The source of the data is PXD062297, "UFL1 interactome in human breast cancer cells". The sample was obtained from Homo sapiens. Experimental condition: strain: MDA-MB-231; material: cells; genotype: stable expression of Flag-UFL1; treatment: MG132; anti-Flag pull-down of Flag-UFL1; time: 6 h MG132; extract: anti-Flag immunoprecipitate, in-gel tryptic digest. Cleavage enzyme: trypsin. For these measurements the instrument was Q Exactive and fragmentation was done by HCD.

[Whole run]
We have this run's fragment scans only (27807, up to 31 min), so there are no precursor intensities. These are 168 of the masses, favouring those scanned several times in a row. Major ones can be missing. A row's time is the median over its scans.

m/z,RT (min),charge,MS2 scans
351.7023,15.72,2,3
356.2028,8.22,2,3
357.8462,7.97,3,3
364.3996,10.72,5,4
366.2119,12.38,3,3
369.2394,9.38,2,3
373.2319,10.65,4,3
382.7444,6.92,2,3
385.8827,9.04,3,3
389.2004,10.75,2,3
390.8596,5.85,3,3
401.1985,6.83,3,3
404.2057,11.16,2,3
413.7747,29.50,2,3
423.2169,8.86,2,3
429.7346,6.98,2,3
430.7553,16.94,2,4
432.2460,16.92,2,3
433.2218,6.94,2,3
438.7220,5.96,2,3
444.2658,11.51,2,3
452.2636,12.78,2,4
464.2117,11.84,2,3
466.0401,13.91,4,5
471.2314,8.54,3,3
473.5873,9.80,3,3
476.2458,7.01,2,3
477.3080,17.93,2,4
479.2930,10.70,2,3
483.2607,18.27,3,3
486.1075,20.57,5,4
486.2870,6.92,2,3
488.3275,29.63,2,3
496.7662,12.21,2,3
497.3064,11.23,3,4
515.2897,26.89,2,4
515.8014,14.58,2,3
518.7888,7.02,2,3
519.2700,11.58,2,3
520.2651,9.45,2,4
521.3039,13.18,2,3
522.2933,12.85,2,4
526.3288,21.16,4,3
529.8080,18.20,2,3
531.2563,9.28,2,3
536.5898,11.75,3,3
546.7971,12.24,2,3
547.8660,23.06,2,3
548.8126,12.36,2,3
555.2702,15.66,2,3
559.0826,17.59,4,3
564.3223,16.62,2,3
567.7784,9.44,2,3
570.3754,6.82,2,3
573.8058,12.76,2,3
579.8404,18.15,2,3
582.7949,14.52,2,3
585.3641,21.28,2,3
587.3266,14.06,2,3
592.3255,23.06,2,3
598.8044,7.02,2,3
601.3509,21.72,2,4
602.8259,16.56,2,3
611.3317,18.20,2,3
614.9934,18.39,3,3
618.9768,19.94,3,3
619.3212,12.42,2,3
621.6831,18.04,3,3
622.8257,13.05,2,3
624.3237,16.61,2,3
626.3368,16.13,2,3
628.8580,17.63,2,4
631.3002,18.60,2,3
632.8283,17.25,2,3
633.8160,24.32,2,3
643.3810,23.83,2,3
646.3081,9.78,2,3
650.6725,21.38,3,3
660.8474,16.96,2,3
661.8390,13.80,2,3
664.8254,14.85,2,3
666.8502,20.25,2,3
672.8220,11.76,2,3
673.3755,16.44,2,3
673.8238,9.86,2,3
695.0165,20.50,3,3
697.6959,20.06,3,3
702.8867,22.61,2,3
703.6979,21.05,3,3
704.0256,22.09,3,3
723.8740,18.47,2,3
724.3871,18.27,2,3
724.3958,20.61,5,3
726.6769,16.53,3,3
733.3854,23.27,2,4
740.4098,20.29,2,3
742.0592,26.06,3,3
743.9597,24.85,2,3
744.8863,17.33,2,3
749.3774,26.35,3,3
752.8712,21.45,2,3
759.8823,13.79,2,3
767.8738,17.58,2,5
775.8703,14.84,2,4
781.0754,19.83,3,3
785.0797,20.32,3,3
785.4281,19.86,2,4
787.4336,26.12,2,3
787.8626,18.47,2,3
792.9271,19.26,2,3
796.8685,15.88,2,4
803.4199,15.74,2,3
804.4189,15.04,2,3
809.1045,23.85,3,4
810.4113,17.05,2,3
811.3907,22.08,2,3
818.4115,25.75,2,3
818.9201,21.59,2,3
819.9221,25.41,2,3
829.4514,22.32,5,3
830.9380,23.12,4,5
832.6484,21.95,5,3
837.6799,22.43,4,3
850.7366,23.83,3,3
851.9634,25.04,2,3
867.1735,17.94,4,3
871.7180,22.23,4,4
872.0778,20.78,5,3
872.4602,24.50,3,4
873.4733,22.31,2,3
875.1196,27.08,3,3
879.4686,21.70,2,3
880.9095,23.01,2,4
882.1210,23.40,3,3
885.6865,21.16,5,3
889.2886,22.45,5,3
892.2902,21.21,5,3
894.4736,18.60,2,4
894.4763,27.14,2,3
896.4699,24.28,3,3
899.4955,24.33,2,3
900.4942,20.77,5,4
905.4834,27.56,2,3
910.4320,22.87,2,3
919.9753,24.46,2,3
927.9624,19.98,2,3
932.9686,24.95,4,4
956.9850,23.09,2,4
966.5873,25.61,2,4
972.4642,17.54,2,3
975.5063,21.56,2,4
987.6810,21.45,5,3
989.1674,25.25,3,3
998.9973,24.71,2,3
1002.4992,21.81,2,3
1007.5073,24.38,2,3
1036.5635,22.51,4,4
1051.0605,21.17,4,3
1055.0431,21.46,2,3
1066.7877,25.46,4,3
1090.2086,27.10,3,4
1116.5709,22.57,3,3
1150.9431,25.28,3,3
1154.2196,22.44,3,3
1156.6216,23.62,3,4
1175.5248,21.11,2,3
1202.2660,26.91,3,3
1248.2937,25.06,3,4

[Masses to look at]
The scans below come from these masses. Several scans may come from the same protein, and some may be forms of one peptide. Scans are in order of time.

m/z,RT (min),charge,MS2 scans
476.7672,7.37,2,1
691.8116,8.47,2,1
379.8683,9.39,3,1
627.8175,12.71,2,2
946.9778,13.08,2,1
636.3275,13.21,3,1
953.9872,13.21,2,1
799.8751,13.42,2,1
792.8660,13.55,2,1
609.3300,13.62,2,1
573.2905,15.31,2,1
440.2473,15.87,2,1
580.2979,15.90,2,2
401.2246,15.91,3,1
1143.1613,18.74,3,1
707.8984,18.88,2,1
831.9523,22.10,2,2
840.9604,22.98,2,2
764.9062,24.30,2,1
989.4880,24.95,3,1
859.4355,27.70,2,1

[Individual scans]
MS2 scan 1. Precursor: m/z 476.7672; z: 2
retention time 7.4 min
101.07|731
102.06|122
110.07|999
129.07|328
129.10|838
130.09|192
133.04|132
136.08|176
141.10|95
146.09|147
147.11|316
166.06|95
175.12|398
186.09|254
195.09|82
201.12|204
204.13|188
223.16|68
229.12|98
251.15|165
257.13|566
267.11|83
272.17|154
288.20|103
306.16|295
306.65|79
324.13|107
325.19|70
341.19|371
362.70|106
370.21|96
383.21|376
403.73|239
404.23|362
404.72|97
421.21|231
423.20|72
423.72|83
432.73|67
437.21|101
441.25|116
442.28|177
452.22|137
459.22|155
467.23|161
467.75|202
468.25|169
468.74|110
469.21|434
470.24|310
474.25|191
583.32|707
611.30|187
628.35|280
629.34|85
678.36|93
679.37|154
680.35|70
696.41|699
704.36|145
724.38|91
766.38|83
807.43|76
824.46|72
Potential peptides:
#1 HLELANQK [probable, 85%]
From: Coiled-coil domain-containing protein 3 (CCDC3, Q9BQI4)
Fragment assignments: 101.07 = immonium Q | 102.06 = immonium E | 110.07 = immonium H | 129.10 = y1-18 | 130.09 = y1-17 | 147.11 = y1 | 223.16 = a2 | 251.15 = b2 | 468.25 = precursor-17(2+) | 678.36 = b6

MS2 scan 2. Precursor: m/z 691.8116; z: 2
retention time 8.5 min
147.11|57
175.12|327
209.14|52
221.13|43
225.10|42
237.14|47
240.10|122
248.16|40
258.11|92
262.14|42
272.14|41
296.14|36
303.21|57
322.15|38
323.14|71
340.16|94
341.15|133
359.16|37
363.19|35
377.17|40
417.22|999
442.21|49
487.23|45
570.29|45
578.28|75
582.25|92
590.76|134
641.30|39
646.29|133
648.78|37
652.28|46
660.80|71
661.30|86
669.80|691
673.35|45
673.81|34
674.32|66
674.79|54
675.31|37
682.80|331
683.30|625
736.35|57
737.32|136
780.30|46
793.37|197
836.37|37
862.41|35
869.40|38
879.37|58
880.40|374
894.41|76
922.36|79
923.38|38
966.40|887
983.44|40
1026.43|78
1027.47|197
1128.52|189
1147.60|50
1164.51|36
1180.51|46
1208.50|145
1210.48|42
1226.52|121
Potential peptides:
#1 TTHFVEGGDAGNR plus a sodium ion in place of a proton (+21.982 Da), site not determined [probable, 90%]
From: Large ribosomal subunit protein uL30 (RPL7, P18124)
Fragment assignments: 175.12 = y1 | 272.14 = y2-17 | 322.15 = b3-18 | 340.16 = b3 | 417.22 = y4 | 487.23 = b4 | 582.25 = y11-17(2+) | 590.76 = y11(2+) | 641.30 = y12(2+) | 646.29 = y7 | 682.80 = precursor-18(2+) | 683.30 = precursor-17(2+) | 737.32 = b6 | 780.30 = y8-17 | 879.37 = y9-17 | 966.40 = b9 | 1026.43 = y10-17 | 1180.51 = y11 | 1208.50 = b12

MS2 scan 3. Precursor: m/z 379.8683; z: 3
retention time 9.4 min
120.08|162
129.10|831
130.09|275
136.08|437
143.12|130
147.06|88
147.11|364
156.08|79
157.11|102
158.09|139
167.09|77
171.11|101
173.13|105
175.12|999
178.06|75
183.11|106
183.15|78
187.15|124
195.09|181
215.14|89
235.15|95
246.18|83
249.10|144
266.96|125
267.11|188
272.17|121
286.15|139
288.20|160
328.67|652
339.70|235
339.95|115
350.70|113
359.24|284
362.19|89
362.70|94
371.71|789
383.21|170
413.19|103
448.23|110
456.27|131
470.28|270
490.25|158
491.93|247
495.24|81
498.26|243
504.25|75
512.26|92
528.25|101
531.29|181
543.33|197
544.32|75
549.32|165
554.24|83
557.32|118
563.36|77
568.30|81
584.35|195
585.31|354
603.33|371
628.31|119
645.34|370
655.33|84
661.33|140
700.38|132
Potential peptides:
#1 LEHC(pam)PQALR [favoured, 75%]
From: Integrator complex assembly factor BRAT1 (BRAT1, Q6PJG6), if the peptide is right
Fragment assignments: 157.11 = y1-18 | 158.09 = y1-17 | 175.12 = y1 | 215.14 = a2 | 288.20 = y2 | 359.24 = y3 | 362.19 = b3-18 | 448.23 = y7(2+) | 470.28 = y4-17 | 504.25 = y8-17(2+) | 554.24 = b4 | 584.35 = y5

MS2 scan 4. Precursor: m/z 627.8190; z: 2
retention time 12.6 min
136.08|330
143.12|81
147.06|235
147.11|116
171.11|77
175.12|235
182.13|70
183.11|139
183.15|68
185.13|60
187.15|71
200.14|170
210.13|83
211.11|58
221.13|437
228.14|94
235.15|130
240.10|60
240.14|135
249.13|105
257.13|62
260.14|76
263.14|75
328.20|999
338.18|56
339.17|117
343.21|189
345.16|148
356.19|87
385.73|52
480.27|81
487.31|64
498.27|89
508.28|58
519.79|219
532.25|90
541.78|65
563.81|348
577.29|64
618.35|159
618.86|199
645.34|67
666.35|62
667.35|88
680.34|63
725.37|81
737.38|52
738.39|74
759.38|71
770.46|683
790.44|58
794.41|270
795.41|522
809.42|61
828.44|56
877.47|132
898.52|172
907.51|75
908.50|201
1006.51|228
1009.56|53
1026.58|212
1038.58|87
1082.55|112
Potential peptides:
#1 TFESSQIESVK [probable, 90%]
From: Zinc finger CCCH domain-containing protein 13 (ZC3H13, Q5T200)
Fragment assignments: 147.11 = y1 | 221.13 = a2 | 249.13 = b2 | 577.29 = y10(2+) | 790.44 = y7 | 877.47 = y8 | 1006.51 = y9

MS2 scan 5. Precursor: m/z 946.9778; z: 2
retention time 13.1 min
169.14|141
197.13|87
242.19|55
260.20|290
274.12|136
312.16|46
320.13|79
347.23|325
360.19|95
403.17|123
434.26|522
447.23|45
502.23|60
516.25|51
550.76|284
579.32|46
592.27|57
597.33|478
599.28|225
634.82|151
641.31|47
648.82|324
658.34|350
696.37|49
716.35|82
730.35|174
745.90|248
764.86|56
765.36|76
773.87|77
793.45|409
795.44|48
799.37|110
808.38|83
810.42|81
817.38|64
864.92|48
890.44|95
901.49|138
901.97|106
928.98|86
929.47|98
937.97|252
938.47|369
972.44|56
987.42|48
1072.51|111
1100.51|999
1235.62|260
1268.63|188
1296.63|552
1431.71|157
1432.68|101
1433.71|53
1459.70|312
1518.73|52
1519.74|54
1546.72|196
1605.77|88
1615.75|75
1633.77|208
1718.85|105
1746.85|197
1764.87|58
Potential peptides:
#1 IC(cam)EVRPC(cam)GQPVYSSLK [secure, 99%]
From: CCN family member 1 (CCN1, O00622)
Fragment assignments: 169.14 = int(PV-28) | 197.13 = int(PV) | 242.19 = y2-18 | 260.20 = y2 | 274.12 = b2 | 347.23 = y3 | 360.19 = int(PVY) | 403.17 = b3 | 434.26 = y4 | 447.23 = int(PVYS) | 502.23 = b4 | 550.76 = b9(2+) | 579.32 = y5-18 | 597.33 = y5 | 599.28 = b10(2+) | 641.31 = b5-17 | 648.82 = b11(2+) | 658.34 = b5 | 730.35 = b12(2+) | 745.90 = y13(2+) | 764.86 = b13-18(2+) | 765.36 = b13-18(2+) 13C | 773.87 = b13(2+) | 793.45 = y7 | 808.38 = b14-18(2+) | 810.42 = y14(2+) | 817.38 = b14(2+) | 864.92 = b15-18(2+) | 890.44 = y15(2+) | 937.97 = precursor-18(2+) | 938.47 = precursor-17(2+) | 972.44 = b8 | 1072.51 = a9 | 1100.51 = b9 | 1235.62 = y11 | 1268.63 = a11 | 1296.63 = b11 | 1459.70 = b12 | 1518.73 = a13 | 1519.74 = a13 13C | 1546.72 = b13 | 1605.77 = a14 | 1615.75 = b14-18 | 1633.77 = b14 | 1718.85 = a15 | 1746.85 = b15

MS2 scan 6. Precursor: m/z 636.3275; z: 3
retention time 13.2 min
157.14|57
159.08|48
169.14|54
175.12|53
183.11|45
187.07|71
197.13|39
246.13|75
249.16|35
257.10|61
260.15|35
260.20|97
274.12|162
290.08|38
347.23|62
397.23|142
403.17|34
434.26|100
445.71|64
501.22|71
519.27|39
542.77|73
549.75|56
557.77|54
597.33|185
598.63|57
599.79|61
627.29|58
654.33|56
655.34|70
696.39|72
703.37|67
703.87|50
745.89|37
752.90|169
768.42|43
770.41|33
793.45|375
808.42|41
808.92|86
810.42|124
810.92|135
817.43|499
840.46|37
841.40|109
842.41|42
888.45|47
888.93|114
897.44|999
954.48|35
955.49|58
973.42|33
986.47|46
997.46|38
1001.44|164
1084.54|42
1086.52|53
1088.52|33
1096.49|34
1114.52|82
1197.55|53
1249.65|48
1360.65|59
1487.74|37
Against scan 5, the neutral mass is about 14.02 Da heavier. The peaks in common include scan 5's b2, b3, y2, y3, y4, y5 and y7. Moved by the same mass, divided by the ion's charge: scan 5's b8 to 986.47, b9 to 1114.52, b9(2+) to 557.77, y11 to 1249.65, y13(2+) to 752.90.
Potential peptides:
#1 IC(cam)EVRPC(pam)GQPVYSSLK [favoured, 70%]
From: CCN family member 1 (CCN1, O00622), if the peptide is right
Fragment assignments: 169.14 = int(PV-28) | 197.13 = int(PV) | 246.13 = a2 | 260.20 = y2 | 274.12 = b2 | 290.08 = int(C(cam)E) | 347.23 = y3 | 397.23 = y7(2+) | 403.17 = b3 | 434.26 = y4 | 557.77 = b9(2+) | 597.33 = y5 | 598.63 = y15(3+) | 696.39 = y6 | 703.37 = y12(2+) | 752.90 = y13(2+) | 793.45 = y7 | 808.42 = y14-18(2+) | 808.92 = y14-17(2+) | 817.43 = y14(2+) | 888.45 = y15-18(2+) | 888.93 = y15-17(2+) | 897.44 = y15(2+) | 986.47 = b8 | 1086.52 = a9 | 1096.49 = b9-18 | 1114.52 = b9 | 1249.65 = y11

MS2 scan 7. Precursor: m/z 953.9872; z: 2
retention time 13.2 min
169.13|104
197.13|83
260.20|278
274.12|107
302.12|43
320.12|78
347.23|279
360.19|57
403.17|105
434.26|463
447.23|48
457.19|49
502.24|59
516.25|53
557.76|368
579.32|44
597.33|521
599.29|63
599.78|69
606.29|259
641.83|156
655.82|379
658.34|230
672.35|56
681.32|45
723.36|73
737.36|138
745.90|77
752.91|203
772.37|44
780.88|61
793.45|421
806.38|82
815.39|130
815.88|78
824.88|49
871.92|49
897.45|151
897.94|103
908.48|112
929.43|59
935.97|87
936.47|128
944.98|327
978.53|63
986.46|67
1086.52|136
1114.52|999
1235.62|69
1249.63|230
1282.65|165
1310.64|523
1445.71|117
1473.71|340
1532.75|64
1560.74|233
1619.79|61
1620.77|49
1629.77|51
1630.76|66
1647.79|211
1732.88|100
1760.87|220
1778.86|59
Relative to scan 5, this peptide measures about 14.02 Da heavier. The peaks in common include that scan's b3, b4, b5, y2, y3, y4, y5 and y7. Shifted by that mass, divided by the ion's charge: that scan's b8 to 986.46, b9 to 1114.52, b9(2+) to 557.76, b10(2+) to 606.29, b11 to 1310.64.
Potential peptides:
#1 IC(cam)EVRPC(pam)GQPVYSSLK [favoured, 75%]
From: CCN family member 1 (CCN1, O00622), if the peptide is right
Fragment assignments: 169.13 = int(PV-28) | 197.13 = int(PV) | 260.20 = y2 | 274.12 = b2 | 347.23 = y3 | 360.19 = int(PVY) | 403.17 = b3 | 434.26 = y4 | 447.23 = int(PVYS) | 457.19 = int(PC(pam)GQ) | 502.24 = b4 | 557.76 = b9(2+) | 579.32 = y5-18 | 597.33 = y5 | 606.29 = b10(2+) | 655.82 = b11(2+) | 658.34 = b5 | 737.36 = b12(2+) | 752.91 = y13(2+) | 780.88 = b13(2+) | 793.45 = y7 | 815.39 = b14-18(2+) | 815.88 = b14-17(2+) | 871.92 = b15-18(2+) | 897.45 = y15(2+) | 929.43 = b7 | 944.98 = precursor-18(2+) | 978.53 = y9 | 986.46 = b8 | 1086.52 = a9 | 1114.52 = b9 | 1249.63 = y11 | 1282.65 = a11 | 1310.64 = b11 | 1445.71 = a12 | 1473.71 = b12 | 1532.75 = a13 | 1560.74 = b13 | 1629.77 = b14-18 | 1630.76 = b14-17 | 1647.79 = b14 | 1760.87 = b15

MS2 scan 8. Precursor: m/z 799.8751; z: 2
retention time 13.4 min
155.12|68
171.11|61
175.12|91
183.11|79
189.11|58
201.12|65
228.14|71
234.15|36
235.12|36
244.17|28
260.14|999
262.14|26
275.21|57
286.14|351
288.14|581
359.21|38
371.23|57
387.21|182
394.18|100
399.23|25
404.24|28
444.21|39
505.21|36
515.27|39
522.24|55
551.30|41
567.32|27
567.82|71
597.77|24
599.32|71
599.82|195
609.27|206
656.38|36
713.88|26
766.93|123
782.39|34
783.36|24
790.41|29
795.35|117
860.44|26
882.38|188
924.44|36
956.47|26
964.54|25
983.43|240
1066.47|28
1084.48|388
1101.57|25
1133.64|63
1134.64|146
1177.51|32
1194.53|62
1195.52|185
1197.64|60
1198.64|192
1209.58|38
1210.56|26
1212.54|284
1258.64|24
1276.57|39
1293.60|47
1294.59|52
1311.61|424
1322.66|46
Potential peptides:
#1 C(pam)IVQTTSWSQC(cam)SK [favoured, 70%]
From: CCN family member 1 (CCN1, O00622), if the peptide is right
Fragment assignments: 228.14 = int(VQ) | 234.15 = y2 | 260.14 = a2 | 288.14 = b2 | 359.21 = a3 | 387.21 = b3 | 394.18 = y3 | 505.21 = y4-17 | 515.27 = b4 | 522.24 = y4 | 597.77 = y10-18(2+) | 609.27 = y5 | 795.35 = y6 | 882.38 = y7 | 983.43 = y8 | 1066.47 = y9-18 | 1084.48 = y9 | 1194.53 = y10-18 | 1195.52 = y10-17 | 1212.54 = y10 | 1293.60 = y11-18 | 1294.59 = y11-17 | 1311.61 = y11

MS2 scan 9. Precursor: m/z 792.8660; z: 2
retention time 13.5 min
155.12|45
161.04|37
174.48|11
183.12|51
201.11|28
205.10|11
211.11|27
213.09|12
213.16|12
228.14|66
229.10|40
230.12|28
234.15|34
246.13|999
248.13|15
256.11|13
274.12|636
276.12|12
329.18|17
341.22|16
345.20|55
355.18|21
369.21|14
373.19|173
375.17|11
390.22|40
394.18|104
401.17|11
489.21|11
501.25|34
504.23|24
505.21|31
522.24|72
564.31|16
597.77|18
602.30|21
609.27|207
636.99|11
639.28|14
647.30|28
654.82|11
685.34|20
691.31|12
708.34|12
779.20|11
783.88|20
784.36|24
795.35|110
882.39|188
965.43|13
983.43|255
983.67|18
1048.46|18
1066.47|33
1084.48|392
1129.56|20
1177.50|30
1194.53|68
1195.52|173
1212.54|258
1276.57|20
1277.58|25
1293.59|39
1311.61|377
Potential peptides:
#1 C(cam)IVQTTSWSQC(cam)SK [secure, 99%]
From: CCN family member 1 (CCN1, O00622)
Fragment assignments: 213.16 = int(IV) | 228.14 = int(VQ) | 230.12 = int(QT) | 234.15 = y2 | 246.13 = a2 | 256.11 = b2-18 | 274.12 = b2 | 329.18 = int(VQT) | 341.22 = int(IVQ) | 345.20 = a3 | 355.18 = b3-18 | 373.19 = b3 | 394.18 = y3 | 501.25 = b4 | 504.23 = y4-18 | 505.21 = y4-17 | 522.24 = y4 | 597.77 = y10-18(2+) | 602.30 = b5 | 609.27 = y5 | 647.30 = y11-18(2+) | 685.34 = b6-18 | 795.35 = y6 | 882.39 = y7 | 965.43 = y8-18 | 983.43 = y8 | 1066.47 = y9-18 | 1084.48 = y9 | 1194.53 = y10-18 | 1195.52 = y10-17 | 1212.54 = y10 | 1293.59 = y11-18 | 1311.61 = y11

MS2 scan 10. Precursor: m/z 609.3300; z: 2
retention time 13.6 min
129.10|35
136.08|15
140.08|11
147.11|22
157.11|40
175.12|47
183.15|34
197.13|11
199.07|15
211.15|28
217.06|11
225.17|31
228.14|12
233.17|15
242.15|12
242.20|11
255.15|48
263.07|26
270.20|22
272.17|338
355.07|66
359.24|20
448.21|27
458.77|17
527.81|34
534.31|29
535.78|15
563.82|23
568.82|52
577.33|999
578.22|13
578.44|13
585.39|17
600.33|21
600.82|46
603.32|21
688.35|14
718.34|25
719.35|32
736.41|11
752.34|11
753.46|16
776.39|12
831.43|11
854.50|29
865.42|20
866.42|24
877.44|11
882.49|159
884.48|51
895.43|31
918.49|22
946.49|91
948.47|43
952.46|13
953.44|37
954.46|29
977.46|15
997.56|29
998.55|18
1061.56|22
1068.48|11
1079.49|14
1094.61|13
Potential peptides:
#1 RLPVFGM(ox)EPR [secure, 99%]
From: CCN family member 1 (CCN1, O00622)
Fragment assignments: 157.11 = y1-18 | 175.12 = y1 | 242.20 = a2 | 255.15 = y2-17 | 270.20 = b2 | 272.17 = y2 | 577.33 = precursor-64(2+) | 600.33 = precursor-18(2+) | 600.82 = precursor-17(2+) | 688.35 = y6-64 | 752.34 = y6 | 882.49 = b8-64 | 884.48 = y8-64 | 918.49 = a8 | 946.49 = b8 | 948.47 = y8 | 997.56 = y9-64 | 1061.56 = y9

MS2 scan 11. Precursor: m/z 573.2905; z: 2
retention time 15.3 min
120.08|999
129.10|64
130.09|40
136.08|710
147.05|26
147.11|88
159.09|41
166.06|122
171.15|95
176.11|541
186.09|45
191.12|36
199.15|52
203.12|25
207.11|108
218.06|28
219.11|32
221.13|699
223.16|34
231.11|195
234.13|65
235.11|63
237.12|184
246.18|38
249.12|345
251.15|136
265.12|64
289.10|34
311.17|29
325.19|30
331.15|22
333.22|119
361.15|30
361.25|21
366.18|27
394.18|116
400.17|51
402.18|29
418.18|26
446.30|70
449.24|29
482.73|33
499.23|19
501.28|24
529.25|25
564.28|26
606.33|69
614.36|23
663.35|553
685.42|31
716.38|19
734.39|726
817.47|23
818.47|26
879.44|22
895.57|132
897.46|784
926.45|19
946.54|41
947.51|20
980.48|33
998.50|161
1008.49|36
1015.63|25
Potential peptides:
#1 FTYAGC(cam)LSVK [secure, 99%]
From: CCN family member 1 (CCN1, O00622)
Fragment assignments: 120.08 = immonium F | 129.10 = y1-18 | 130.09 = y1-17 | 136.08 = immonium Y | 147.11 = y1 | 207.11 = int(YA-28) | 218.06 = int(GC(cam)) | 221.13 = a2 | 231.11 = b2-18 | 235.11 = int(YA) | 237.12 = int(TY-28) | 246.18 = y2 | 249.12 = b2 | 265.12 = int(TY) | 289.10 = int(AGC(cam)) | 331.15 = int(GC(cam)L) | 333.22 = y3 | 361.15 = int(C(cam)LS) | 394.18 = b3-18 | 402.18 = int(AGC(cam)L) | 446.30 = y4 | 449.24 = y8(2+) | 564.28 = precursor-18(2+) | 606.33 = y5 | 663.35 = y6 | 716.38 = y7-18 | 734.39 = y7 | 879.44 = y8-18 | 897.46 = y8 | 998.50 = y9

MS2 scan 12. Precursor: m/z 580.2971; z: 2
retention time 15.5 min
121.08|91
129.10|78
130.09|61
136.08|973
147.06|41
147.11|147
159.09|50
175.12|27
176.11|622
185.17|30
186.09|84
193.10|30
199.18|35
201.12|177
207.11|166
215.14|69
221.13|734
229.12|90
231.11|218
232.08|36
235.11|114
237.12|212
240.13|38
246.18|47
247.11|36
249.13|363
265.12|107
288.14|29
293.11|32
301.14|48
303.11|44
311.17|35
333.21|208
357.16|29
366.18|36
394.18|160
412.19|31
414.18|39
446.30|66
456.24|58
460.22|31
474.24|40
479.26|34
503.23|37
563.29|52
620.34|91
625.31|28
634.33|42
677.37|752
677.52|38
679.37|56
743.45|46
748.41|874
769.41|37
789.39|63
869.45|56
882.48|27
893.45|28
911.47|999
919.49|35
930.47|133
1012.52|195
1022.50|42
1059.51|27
Compared with scan 11, the neutral mass is about 14.01 Da heavier. Recurring here: scan 11's b2, y1, y2, y3 and y4. Moved by the same mass, divided by the ion's charge: that scan's y5 to 620.34, y6 to 677.37, y7 to 748.41, y8 to 911.47, y8(2+) to 456.24.
Potential peptides:
#1 FTYAGC(pam)LSVK [probable, 90%]
From: CCN family member 1 (CCN1, O00622)
Fragment assignments: 129.10 = y1-18 | 130.09 = y1-17 | 136.08 = immonium Y | 147.11 = y1 | 201.12 = int(LS) | 207.11 = int(YA-28) | 221.13 = a2 | 231.11 = b2-18 | 232.08 = int(GC(pam)) | 235.11 = int(YA) | 237.12 = int(TY-28) | 246.18 = y2 | 247.11 = int(TY-18) | 249.13 = b2 | 265.12 = int(TY) | 288.14 = int(C(pam)L) | 303.11 = int(AGC(pam)) | 333.21 = y3 | 394.18 = b3-18 | 412.19 = b3 | 446.30 = y4 | 456.24 = y8(2+) | 474.24 = int(C(pam)LSV) | 620.34 = y5 | 677.37 = y6 | 748.41 = y7 | 893.45 = y8-18 | 911.47 = y8 | 1012.52 = y9

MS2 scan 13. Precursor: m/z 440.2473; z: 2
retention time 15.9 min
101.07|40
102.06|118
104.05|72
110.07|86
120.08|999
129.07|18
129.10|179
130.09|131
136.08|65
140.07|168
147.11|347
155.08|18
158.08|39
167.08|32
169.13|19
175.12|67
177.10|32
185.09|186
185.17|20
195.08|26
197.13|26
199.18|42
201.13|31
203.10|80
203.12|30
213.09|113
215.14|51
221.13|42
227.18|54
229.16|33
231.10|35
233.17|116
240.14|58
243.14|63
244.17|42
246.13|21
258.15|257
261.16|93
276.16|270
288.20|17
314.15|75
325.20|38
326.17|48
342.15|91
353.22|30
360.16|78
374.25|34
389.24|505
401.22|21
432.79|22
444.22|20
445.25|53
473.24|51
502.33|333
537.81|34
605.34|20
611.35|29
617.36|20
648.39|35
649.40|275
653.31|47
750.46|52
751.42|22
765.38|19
Potential peptides:
#1 TEFILEK [uncertain, 60%]
#2 TFEILEK [outside chance, 15%]
These differ by one swap of neighbours.
Fragment assignments (first sequence): 102.06 = immonium E | 120.08 = immonium F | 129.10 = y1-18 | 130.09 = y1-17 | 147.11 = y1 | 199.18 = int(IL-28) | 203.10 = a2 | 213.09 = b2-18 | 215.14 = int(LE-28) | 227.18 = int(IL) | 233.17 = int(FI-28) | 243.14 = int(LE) | 258.15 = y2-18 | 261.16 = int(FI) | 276.16 = y2 | 325.20 = y5(2+) | 360.16 = b3-18 | 374.25 = int(FIL) | 389.24 = y3 | 473.24 = b4-18 | 502.33 = y4 | 649.40 = y5

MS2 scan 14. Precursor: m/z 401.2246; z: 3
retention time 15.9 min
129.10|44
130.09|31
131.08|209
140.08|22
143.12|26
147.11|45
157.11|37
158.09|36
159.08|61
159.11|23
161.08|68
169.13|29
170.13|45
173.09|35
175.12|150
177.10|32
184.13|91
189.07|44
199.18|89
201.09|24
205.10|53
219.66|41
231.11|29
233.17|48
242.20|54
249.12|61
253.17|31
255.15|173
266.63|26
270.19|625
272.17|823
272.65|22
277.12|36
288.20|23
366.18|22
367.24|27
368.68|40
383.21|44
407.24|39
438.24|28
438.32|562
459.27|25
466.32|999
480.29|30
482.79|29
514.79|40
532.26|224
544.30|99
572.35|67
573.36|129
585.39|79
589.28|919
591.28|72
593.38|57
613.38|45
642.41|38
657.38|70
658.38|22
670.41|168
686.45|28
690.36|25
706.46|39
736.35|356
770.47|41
Compared with scan 10, this peptide measures about 15.99 Da lighter. Shared peaks include that scan's b2, y1 and y2. Moved by the same mass: that scan's y6 to 736.35.
Potential peptides:
#1 RLPVFGMEPR [secure, 99%]
From: CCN family member 1 (CCN1, O00622)
Fragment assignments: 157.11 = y1-18 | 158.09 = y1-17 | 161.08 = int(GM-28) | 175.12 = y1 | 177.10 = int(FG-28) | 184.13 = b3(2+) | 189.07 = int(GM) | 205.10 = int(FG) | 242.20 = a2 | 253.17 = b2-17 | 255.15 = y2-17 | 266.63 = y4(2+) | 270.19 = b2 | 272.17 = y2 | 367.24 = b3 | 368.68 = y6(2+) | 383.21 = y3-18 | 438.32 = a4 | 466.32 = b4 | 532.26 = y4 | 585.39 = a5 | 589.28 = y5 | 613.38 = b5 | 642.41 = a6 | 670.41 = b6 | 736.35 = y6

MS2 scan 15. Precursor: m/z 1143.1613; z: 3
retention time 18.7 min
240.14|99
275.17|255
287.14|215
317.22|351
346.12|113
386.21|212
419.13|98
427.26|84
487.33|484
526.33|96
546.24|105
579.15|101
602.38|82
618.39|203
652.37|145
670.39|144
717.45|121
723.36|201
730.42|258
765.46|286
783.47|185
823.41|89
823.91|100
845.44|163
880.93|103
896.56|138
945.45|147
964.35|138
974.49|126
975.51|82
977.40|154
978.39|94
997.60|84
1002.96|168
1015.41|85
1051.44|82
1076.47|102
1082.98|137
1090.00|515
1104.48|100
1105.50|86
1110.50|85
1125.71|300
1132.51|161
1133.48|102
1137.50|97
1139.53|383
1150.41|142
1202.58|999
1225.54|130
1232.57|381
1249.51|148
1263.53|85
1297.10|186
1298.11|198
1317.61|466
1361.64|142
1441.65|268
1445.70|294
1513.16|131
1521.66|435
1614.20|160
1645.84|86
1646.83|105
Potential peptides:
#1 VTGQC(cam)C(cam)EEWVC(pam)DEDSIKDPMEDQDGLLGK [probable, 90%]
From: CCN family member 1 (CCN1, O00622)
Fragment assignments: 240.14 = b3-18 | 287.14 = int(TGQ) | 317.22 = y3 | 346.12 = int(GQC(cam)) | 386.21 = b4 | 419.13 = int(C(cam)EE) | 487.33 = y5 | 546.24 = b5 | 579.15 = int(C(cam)C(cam)EE) | 723.36 = y13(2+) | 730.42 = y7 | 823.41 = y15(2+) | 823.91 = y15(2+) 13C | 845.44 = y8 | 880.93 = y16(2+) | 945.45 = y17(2+) | 964.35 = b8 | 974.49 = y9 | 1002.96 = y18(2+) | 1090.00 = y19(2+) | 1139.53 = y20(2+) | 1202.58 = y11 | 1232.57 = y21(2+) | 1249.51 = b10 | 1297.10 = y22(2+) | 1317.61 = y12 | 1445.70 = y13 | 1645.84 = y15

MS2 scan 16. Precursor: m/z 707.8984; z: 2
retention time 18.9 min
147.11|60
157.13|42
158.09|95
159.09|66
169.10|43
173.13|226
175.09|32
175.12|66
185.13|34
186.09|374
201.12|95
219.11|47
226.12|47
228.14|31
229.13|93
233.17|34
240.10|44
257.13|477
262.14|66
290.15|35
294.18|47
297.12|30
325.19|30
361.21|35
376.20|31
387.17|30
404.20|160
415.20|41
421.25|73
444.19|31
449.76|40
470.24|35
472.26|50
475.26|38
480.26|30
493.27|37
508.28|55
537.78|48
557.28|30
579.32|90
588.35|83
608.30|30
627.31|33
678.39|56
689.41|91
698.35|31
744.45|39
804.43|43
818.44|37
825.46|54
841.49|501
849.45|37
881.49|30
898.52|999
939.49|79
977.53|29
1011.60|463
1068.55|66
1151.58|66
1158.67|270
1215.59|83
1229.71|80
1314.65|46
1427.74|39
Potential peptides:
#1 NAAFLGPGVLQATR [secure, 99%]
From: ATP synthase peripheral stalk subunit b, mitochondrial (ATP5PB, P24539)
Fragment assignments: 158.09 = a2 | 175.12 = y1 | 186.09 = b2 | 219.11 = int(AF) | 229.13 = a3 | 240.10 = b3-17 | 257.13 = b3 | 290.15 = int(AAF) | 325.19 = int(LGPG) | 376.20 = a4 | 387.17 = b4-17 | 404.20 = b4 | 421.25 = y8(2+) | 449.76 = y9(2+) | 475.26 = y4 | 557.28 = b6-17 | 588.35 = y5 | 744.45 = y7 | 841.49 = y8 | 881.49 = y9-17 | 898.52 = y9 | 1011.60 = y10 | 1158.67 = y11 | 1229.71 = y12

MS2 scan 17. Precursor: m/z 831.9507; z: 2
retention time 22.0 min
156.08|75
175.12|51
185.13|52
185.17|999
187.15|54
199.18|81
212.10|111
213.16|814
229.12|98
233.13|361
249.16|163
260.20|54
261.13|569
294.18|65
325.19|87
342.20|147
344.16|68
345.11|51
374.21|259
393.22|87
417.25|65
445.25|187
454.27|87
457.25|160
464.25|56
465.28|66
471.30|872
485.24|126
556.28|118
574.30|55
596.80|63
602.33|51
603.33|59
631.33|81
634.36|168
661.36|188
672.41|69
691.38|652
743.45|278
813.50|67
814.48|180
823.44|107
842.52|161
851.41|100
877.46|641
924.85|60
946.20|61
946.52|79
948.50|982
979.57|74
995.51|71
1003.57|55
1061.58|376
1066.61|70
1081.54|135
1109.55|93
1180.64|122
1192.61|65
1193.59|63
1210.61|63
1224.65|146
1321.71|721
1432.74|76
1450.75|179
Potential peptides:
#1 IVEPYIAWGYPNLK [secure, 99%]
From: Large ribosomal subunit protein uL30 (RPL7, P18124)
Fragment assignments: 185.13 = int(IA) | 185.17 = a2 | 212.10 = int(PN) | 213.16 = b2 | 229.12 = int(VE) | 233.13 = int(PY-28) | 260.20 = y2 | 261.13 = int(PY) | 325.19 = int(PNL) | 342.20 = b3 | 374.21 = int(PYI) | 445.25 = int(PYIA) | 454.27 = y4-17 | 471.30 = y4 | 602.33 = b5 | 631.33 = int(PYIAW) | 634.36 = y5 | 661.36 = y11(2+) | 691.38 = y6 | 823.44 = precursor-17(2+) | 877.46 = y7 | 948.50 = y8 | 1061.58 = y9 | 1192.61 = b10 | 1224.65 = y10 | 1321.71 = y11 | 1432.74 = y12-18 | 1450.75 = y12

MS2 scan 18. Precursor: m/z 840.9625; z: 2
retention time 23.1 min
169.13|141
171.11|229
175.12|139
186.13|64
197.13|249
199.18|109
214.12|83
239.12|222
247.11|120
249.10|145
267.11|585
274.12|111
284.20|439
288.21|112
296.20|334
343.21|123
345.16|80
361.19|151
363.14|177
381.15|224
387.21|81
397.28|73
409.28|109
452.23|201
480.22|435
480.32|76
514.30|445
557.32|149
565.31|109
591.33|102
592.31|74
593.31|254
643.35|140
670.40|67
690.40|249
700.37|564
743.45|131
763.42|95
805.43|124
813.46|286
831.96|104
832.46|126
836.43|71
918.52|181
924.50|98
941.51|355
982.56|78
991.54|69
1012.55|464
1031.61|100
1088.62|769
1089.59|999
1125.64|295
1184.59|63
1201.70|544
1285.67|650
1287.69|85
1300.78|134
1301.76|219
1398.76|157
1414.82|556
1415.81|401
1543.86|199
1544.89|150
Potential peptides:
#1 HENVIGLLDVFTPAR [secure, 99%]
From: Mitogen-activated protein kinase 14 (MAPK14, Q16539)
Fragment assignments: 175.12 = y1 | 239.12 = a2 | 249.10 = b2-18 | 267.11 = b2 | 284.20 = int(IGL) | 343.21 = y3 | 363.14 = b3-18 | 381.15 = b3 | 397.28 = int(IGLL) | 452.23 = a4 | 480.22 = b4 | 565.31 = a5 | 591.33 = y5 | 593.31 = b5 | 690.40 = y6 | 763.42 = b7 | 805.43 = y7 | 831.96 = precursor-18(2+) | 832.46 = precursor-17(2+) | 918.52 = y8 | 991.54 = b9 | 1031.61 = y9 | 1088.62 = y10 | 1201.70 = y11 | 1300.78 = y12 | 1414.82 = y13 | 1543.86 = y14

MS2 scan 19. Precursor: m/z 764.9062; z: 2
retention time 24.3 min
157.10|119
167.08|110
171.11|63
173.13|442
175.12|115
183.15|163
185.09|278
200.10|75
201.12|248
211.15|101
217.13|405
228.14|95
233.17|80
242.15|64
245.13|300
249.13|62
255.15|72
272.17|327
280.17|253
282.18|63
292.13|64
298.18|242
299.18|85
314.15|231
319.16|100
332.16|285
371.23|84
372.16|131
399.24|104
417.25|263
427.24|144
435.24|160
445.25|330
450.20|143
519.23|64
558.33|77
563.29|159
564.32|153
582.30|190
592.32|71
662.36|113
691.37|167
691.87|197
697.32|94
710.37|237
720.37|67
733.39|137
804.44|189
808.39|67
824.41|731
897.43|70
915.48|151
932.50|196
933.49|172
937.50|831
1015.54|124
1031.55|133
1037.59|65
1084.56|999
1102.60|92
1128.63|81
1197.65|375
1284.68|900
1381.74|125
Potential peptides: no reliable match
Some peaks fit a peptide that may have been co-isolated: SINPDEAVAYGAAVQAAVLMGDK/3 at m/z 764.06, with 201.12 = b2 | 319.16 = y3 | 450.20 = y4 | 563.29 = y5 | 662.36 = y6 | 733.39 = y7 | 897.43 = b9 | 1031.55 = y10

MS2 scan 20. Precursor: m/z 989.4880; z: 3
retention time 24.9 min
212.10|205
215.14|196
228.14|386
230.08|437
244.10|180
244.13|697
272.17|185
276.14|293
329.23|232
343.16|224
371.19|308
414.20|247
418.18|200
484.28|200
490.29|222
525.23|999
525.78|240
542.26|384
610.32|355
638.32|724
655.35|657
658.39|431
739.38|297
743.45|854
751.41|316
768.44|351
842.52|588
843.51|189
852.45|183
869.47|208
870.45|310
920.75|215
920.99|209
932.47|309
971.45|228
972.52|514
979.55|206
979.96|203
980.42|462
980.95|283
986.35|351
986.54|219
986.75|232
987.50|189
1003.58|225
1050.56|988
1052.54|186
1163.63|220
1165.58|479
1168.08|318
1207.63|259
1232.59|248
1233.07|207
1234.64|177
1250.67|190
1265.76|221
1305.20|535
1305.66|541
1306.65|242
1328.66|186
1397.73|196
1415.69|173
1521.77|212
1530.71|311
Potential peptides:
#1 SSLTIQFVEGQFVDSYDPTIENTFTK [probable, 90%]
From: GTP-binding protein Rheb (RHEB, Q15382)
Fragment assignments: 371.19 = b4-18 | 484.28 = b5-18 | 525.78 = y9(2+) | 610.32 = y5 | 739.38 = y6 | 852.45 = y7 | 987.50 = b9-18 | 1050.56 = y9 | 1165.58 = y10 | 1233.07 = y21(2+) | 1328.66 = y11 | 1415.69 = y12 | 1530.71 = y13

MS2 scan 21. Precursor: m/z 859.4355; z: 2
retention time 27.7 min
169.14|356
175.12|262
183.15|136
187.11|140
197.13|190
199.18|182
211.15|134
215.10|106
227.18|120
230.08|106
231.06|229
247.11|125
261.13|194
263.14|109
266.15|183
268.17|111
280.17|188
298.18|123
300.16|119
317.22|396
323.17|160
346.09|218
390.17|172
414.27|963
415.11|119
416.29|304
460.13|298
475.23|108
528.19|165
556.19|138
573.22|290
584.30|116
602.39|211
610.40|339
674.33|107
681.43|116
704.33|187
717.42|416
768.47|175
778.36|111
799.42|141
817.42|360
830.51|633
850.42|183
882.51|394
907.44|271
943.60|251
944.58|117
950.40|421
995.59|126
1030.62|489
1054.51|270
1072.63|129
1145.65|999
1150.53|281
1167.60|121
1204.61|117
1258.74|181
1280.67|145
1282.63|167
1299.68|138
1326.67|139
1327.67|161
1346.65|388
Potential peptides:
#1 DDDNLDSLLDSVVGLK [secure, 99%]
From: Protein virilizer homolog (VIRMA, Q69YN4)
Fragment assignments: 231.06 = b2 | 317.22 = y3 | 346.09 = b3 | 416.29 = y4 | 460.13 = b4 | 556.19 = b5-17 | 573.22 = b5 | 602.39 = y6 | 717.42 = y7 | 830.51 = y8 | 850.42 = precursor-18(2+) | 943.60 = y9 | 1030.62 = y10 | 1145.65 = y11 | 1258.74 = y12
Probable co-eluting peptide: IIPPQPMEGLGFLDALNSAPVPGIK/3 at m/z 858.81, with 227.18 = b2 | 414.27 = y4 | 610.40 = y6 | 681.43 = y7 | 768.47 = y8 | 882.51 = y9 | 995.59 = y10 | 1280.67 = b12

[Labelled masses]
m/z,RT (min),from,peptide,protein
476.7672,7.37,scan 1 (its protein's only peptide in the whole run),HLELANQK,CCDC3 (rests on one peptide)
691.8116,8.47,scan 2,TTHFVEGGDAGNR + a sodium ion in place of a proton (+21.982 Da) (site open),RPL7
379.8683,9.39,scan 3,LEHC(pam)PQALR (uncertain),"BRAT1, if the peptide is right"
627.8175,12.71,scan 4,TFESSQIESVK,ZC3H13
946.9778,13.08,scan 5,IC(cam)EVRPC(cam)GQPVYSSLK,CCN1
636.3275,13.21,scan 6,IC(cam)EVRPC(pam)GQPVYSSLK (uncertain),"CCN1, if the peptide is right"
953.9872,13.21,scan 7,IC(cam)EVRPC(pam)GQPVYSSLK (uncertain),"CCN1, if the peptide is right"
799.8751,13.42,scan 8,C(pam)IVQTTSWSQC(cam)SK (uncertain),"CCN1, if the peptide is right"
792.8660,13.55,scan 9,C(cam)IVQTTSWSQC(cam)SK,CCN1
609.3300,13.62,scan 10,RLPVFGM(ox)EPR,CCN1
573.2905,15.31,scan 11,FTYAGC(cam)LSVK,CCN1
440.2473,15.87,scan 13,TEFILEK (uncertain),-
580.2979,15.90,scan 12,FTYAGC(pam)LSVK,CCN1
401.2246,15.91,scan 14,RLPVFGMEPR,CCN1
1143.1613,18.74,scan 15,VTGQC(cam)C(cam)EEWVC(pam)DEDSIKDPMEDQDGLLGK,CCN1
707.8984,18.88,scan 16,NAAFLGPGVLQATR,ATP5PB
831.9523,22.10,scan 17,IVEPYIAWGYPNLK,RPL7
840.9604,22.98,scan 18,HENVIGLLDVFTPAR,MAPK14
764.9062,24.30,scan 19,unlabelled,-
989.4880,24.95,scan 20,SSLTIQFVEGQFVDSYDPTIENTFTK,RHEB
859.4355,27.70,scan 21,DDDNLDSLLDSVVGLK,VIRMA

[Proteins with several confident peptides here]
- Scans 2 and 17: 2 peptides of Large ribosomal subunit protein uL30 (RPL7, P18124). These scans cover residues 135-148 and 224-236 of its 248 residues.
- Scans 5, 9, 10, 11, 12, 14 and 15: 5 peptides of CCN family member 1 (CCN1, O00622). These scans cover residues 153-181, 209-218, 229-241, 266-281 and 298-307 of its 381 residues. Scans 6, 7 and 8 may belong here too.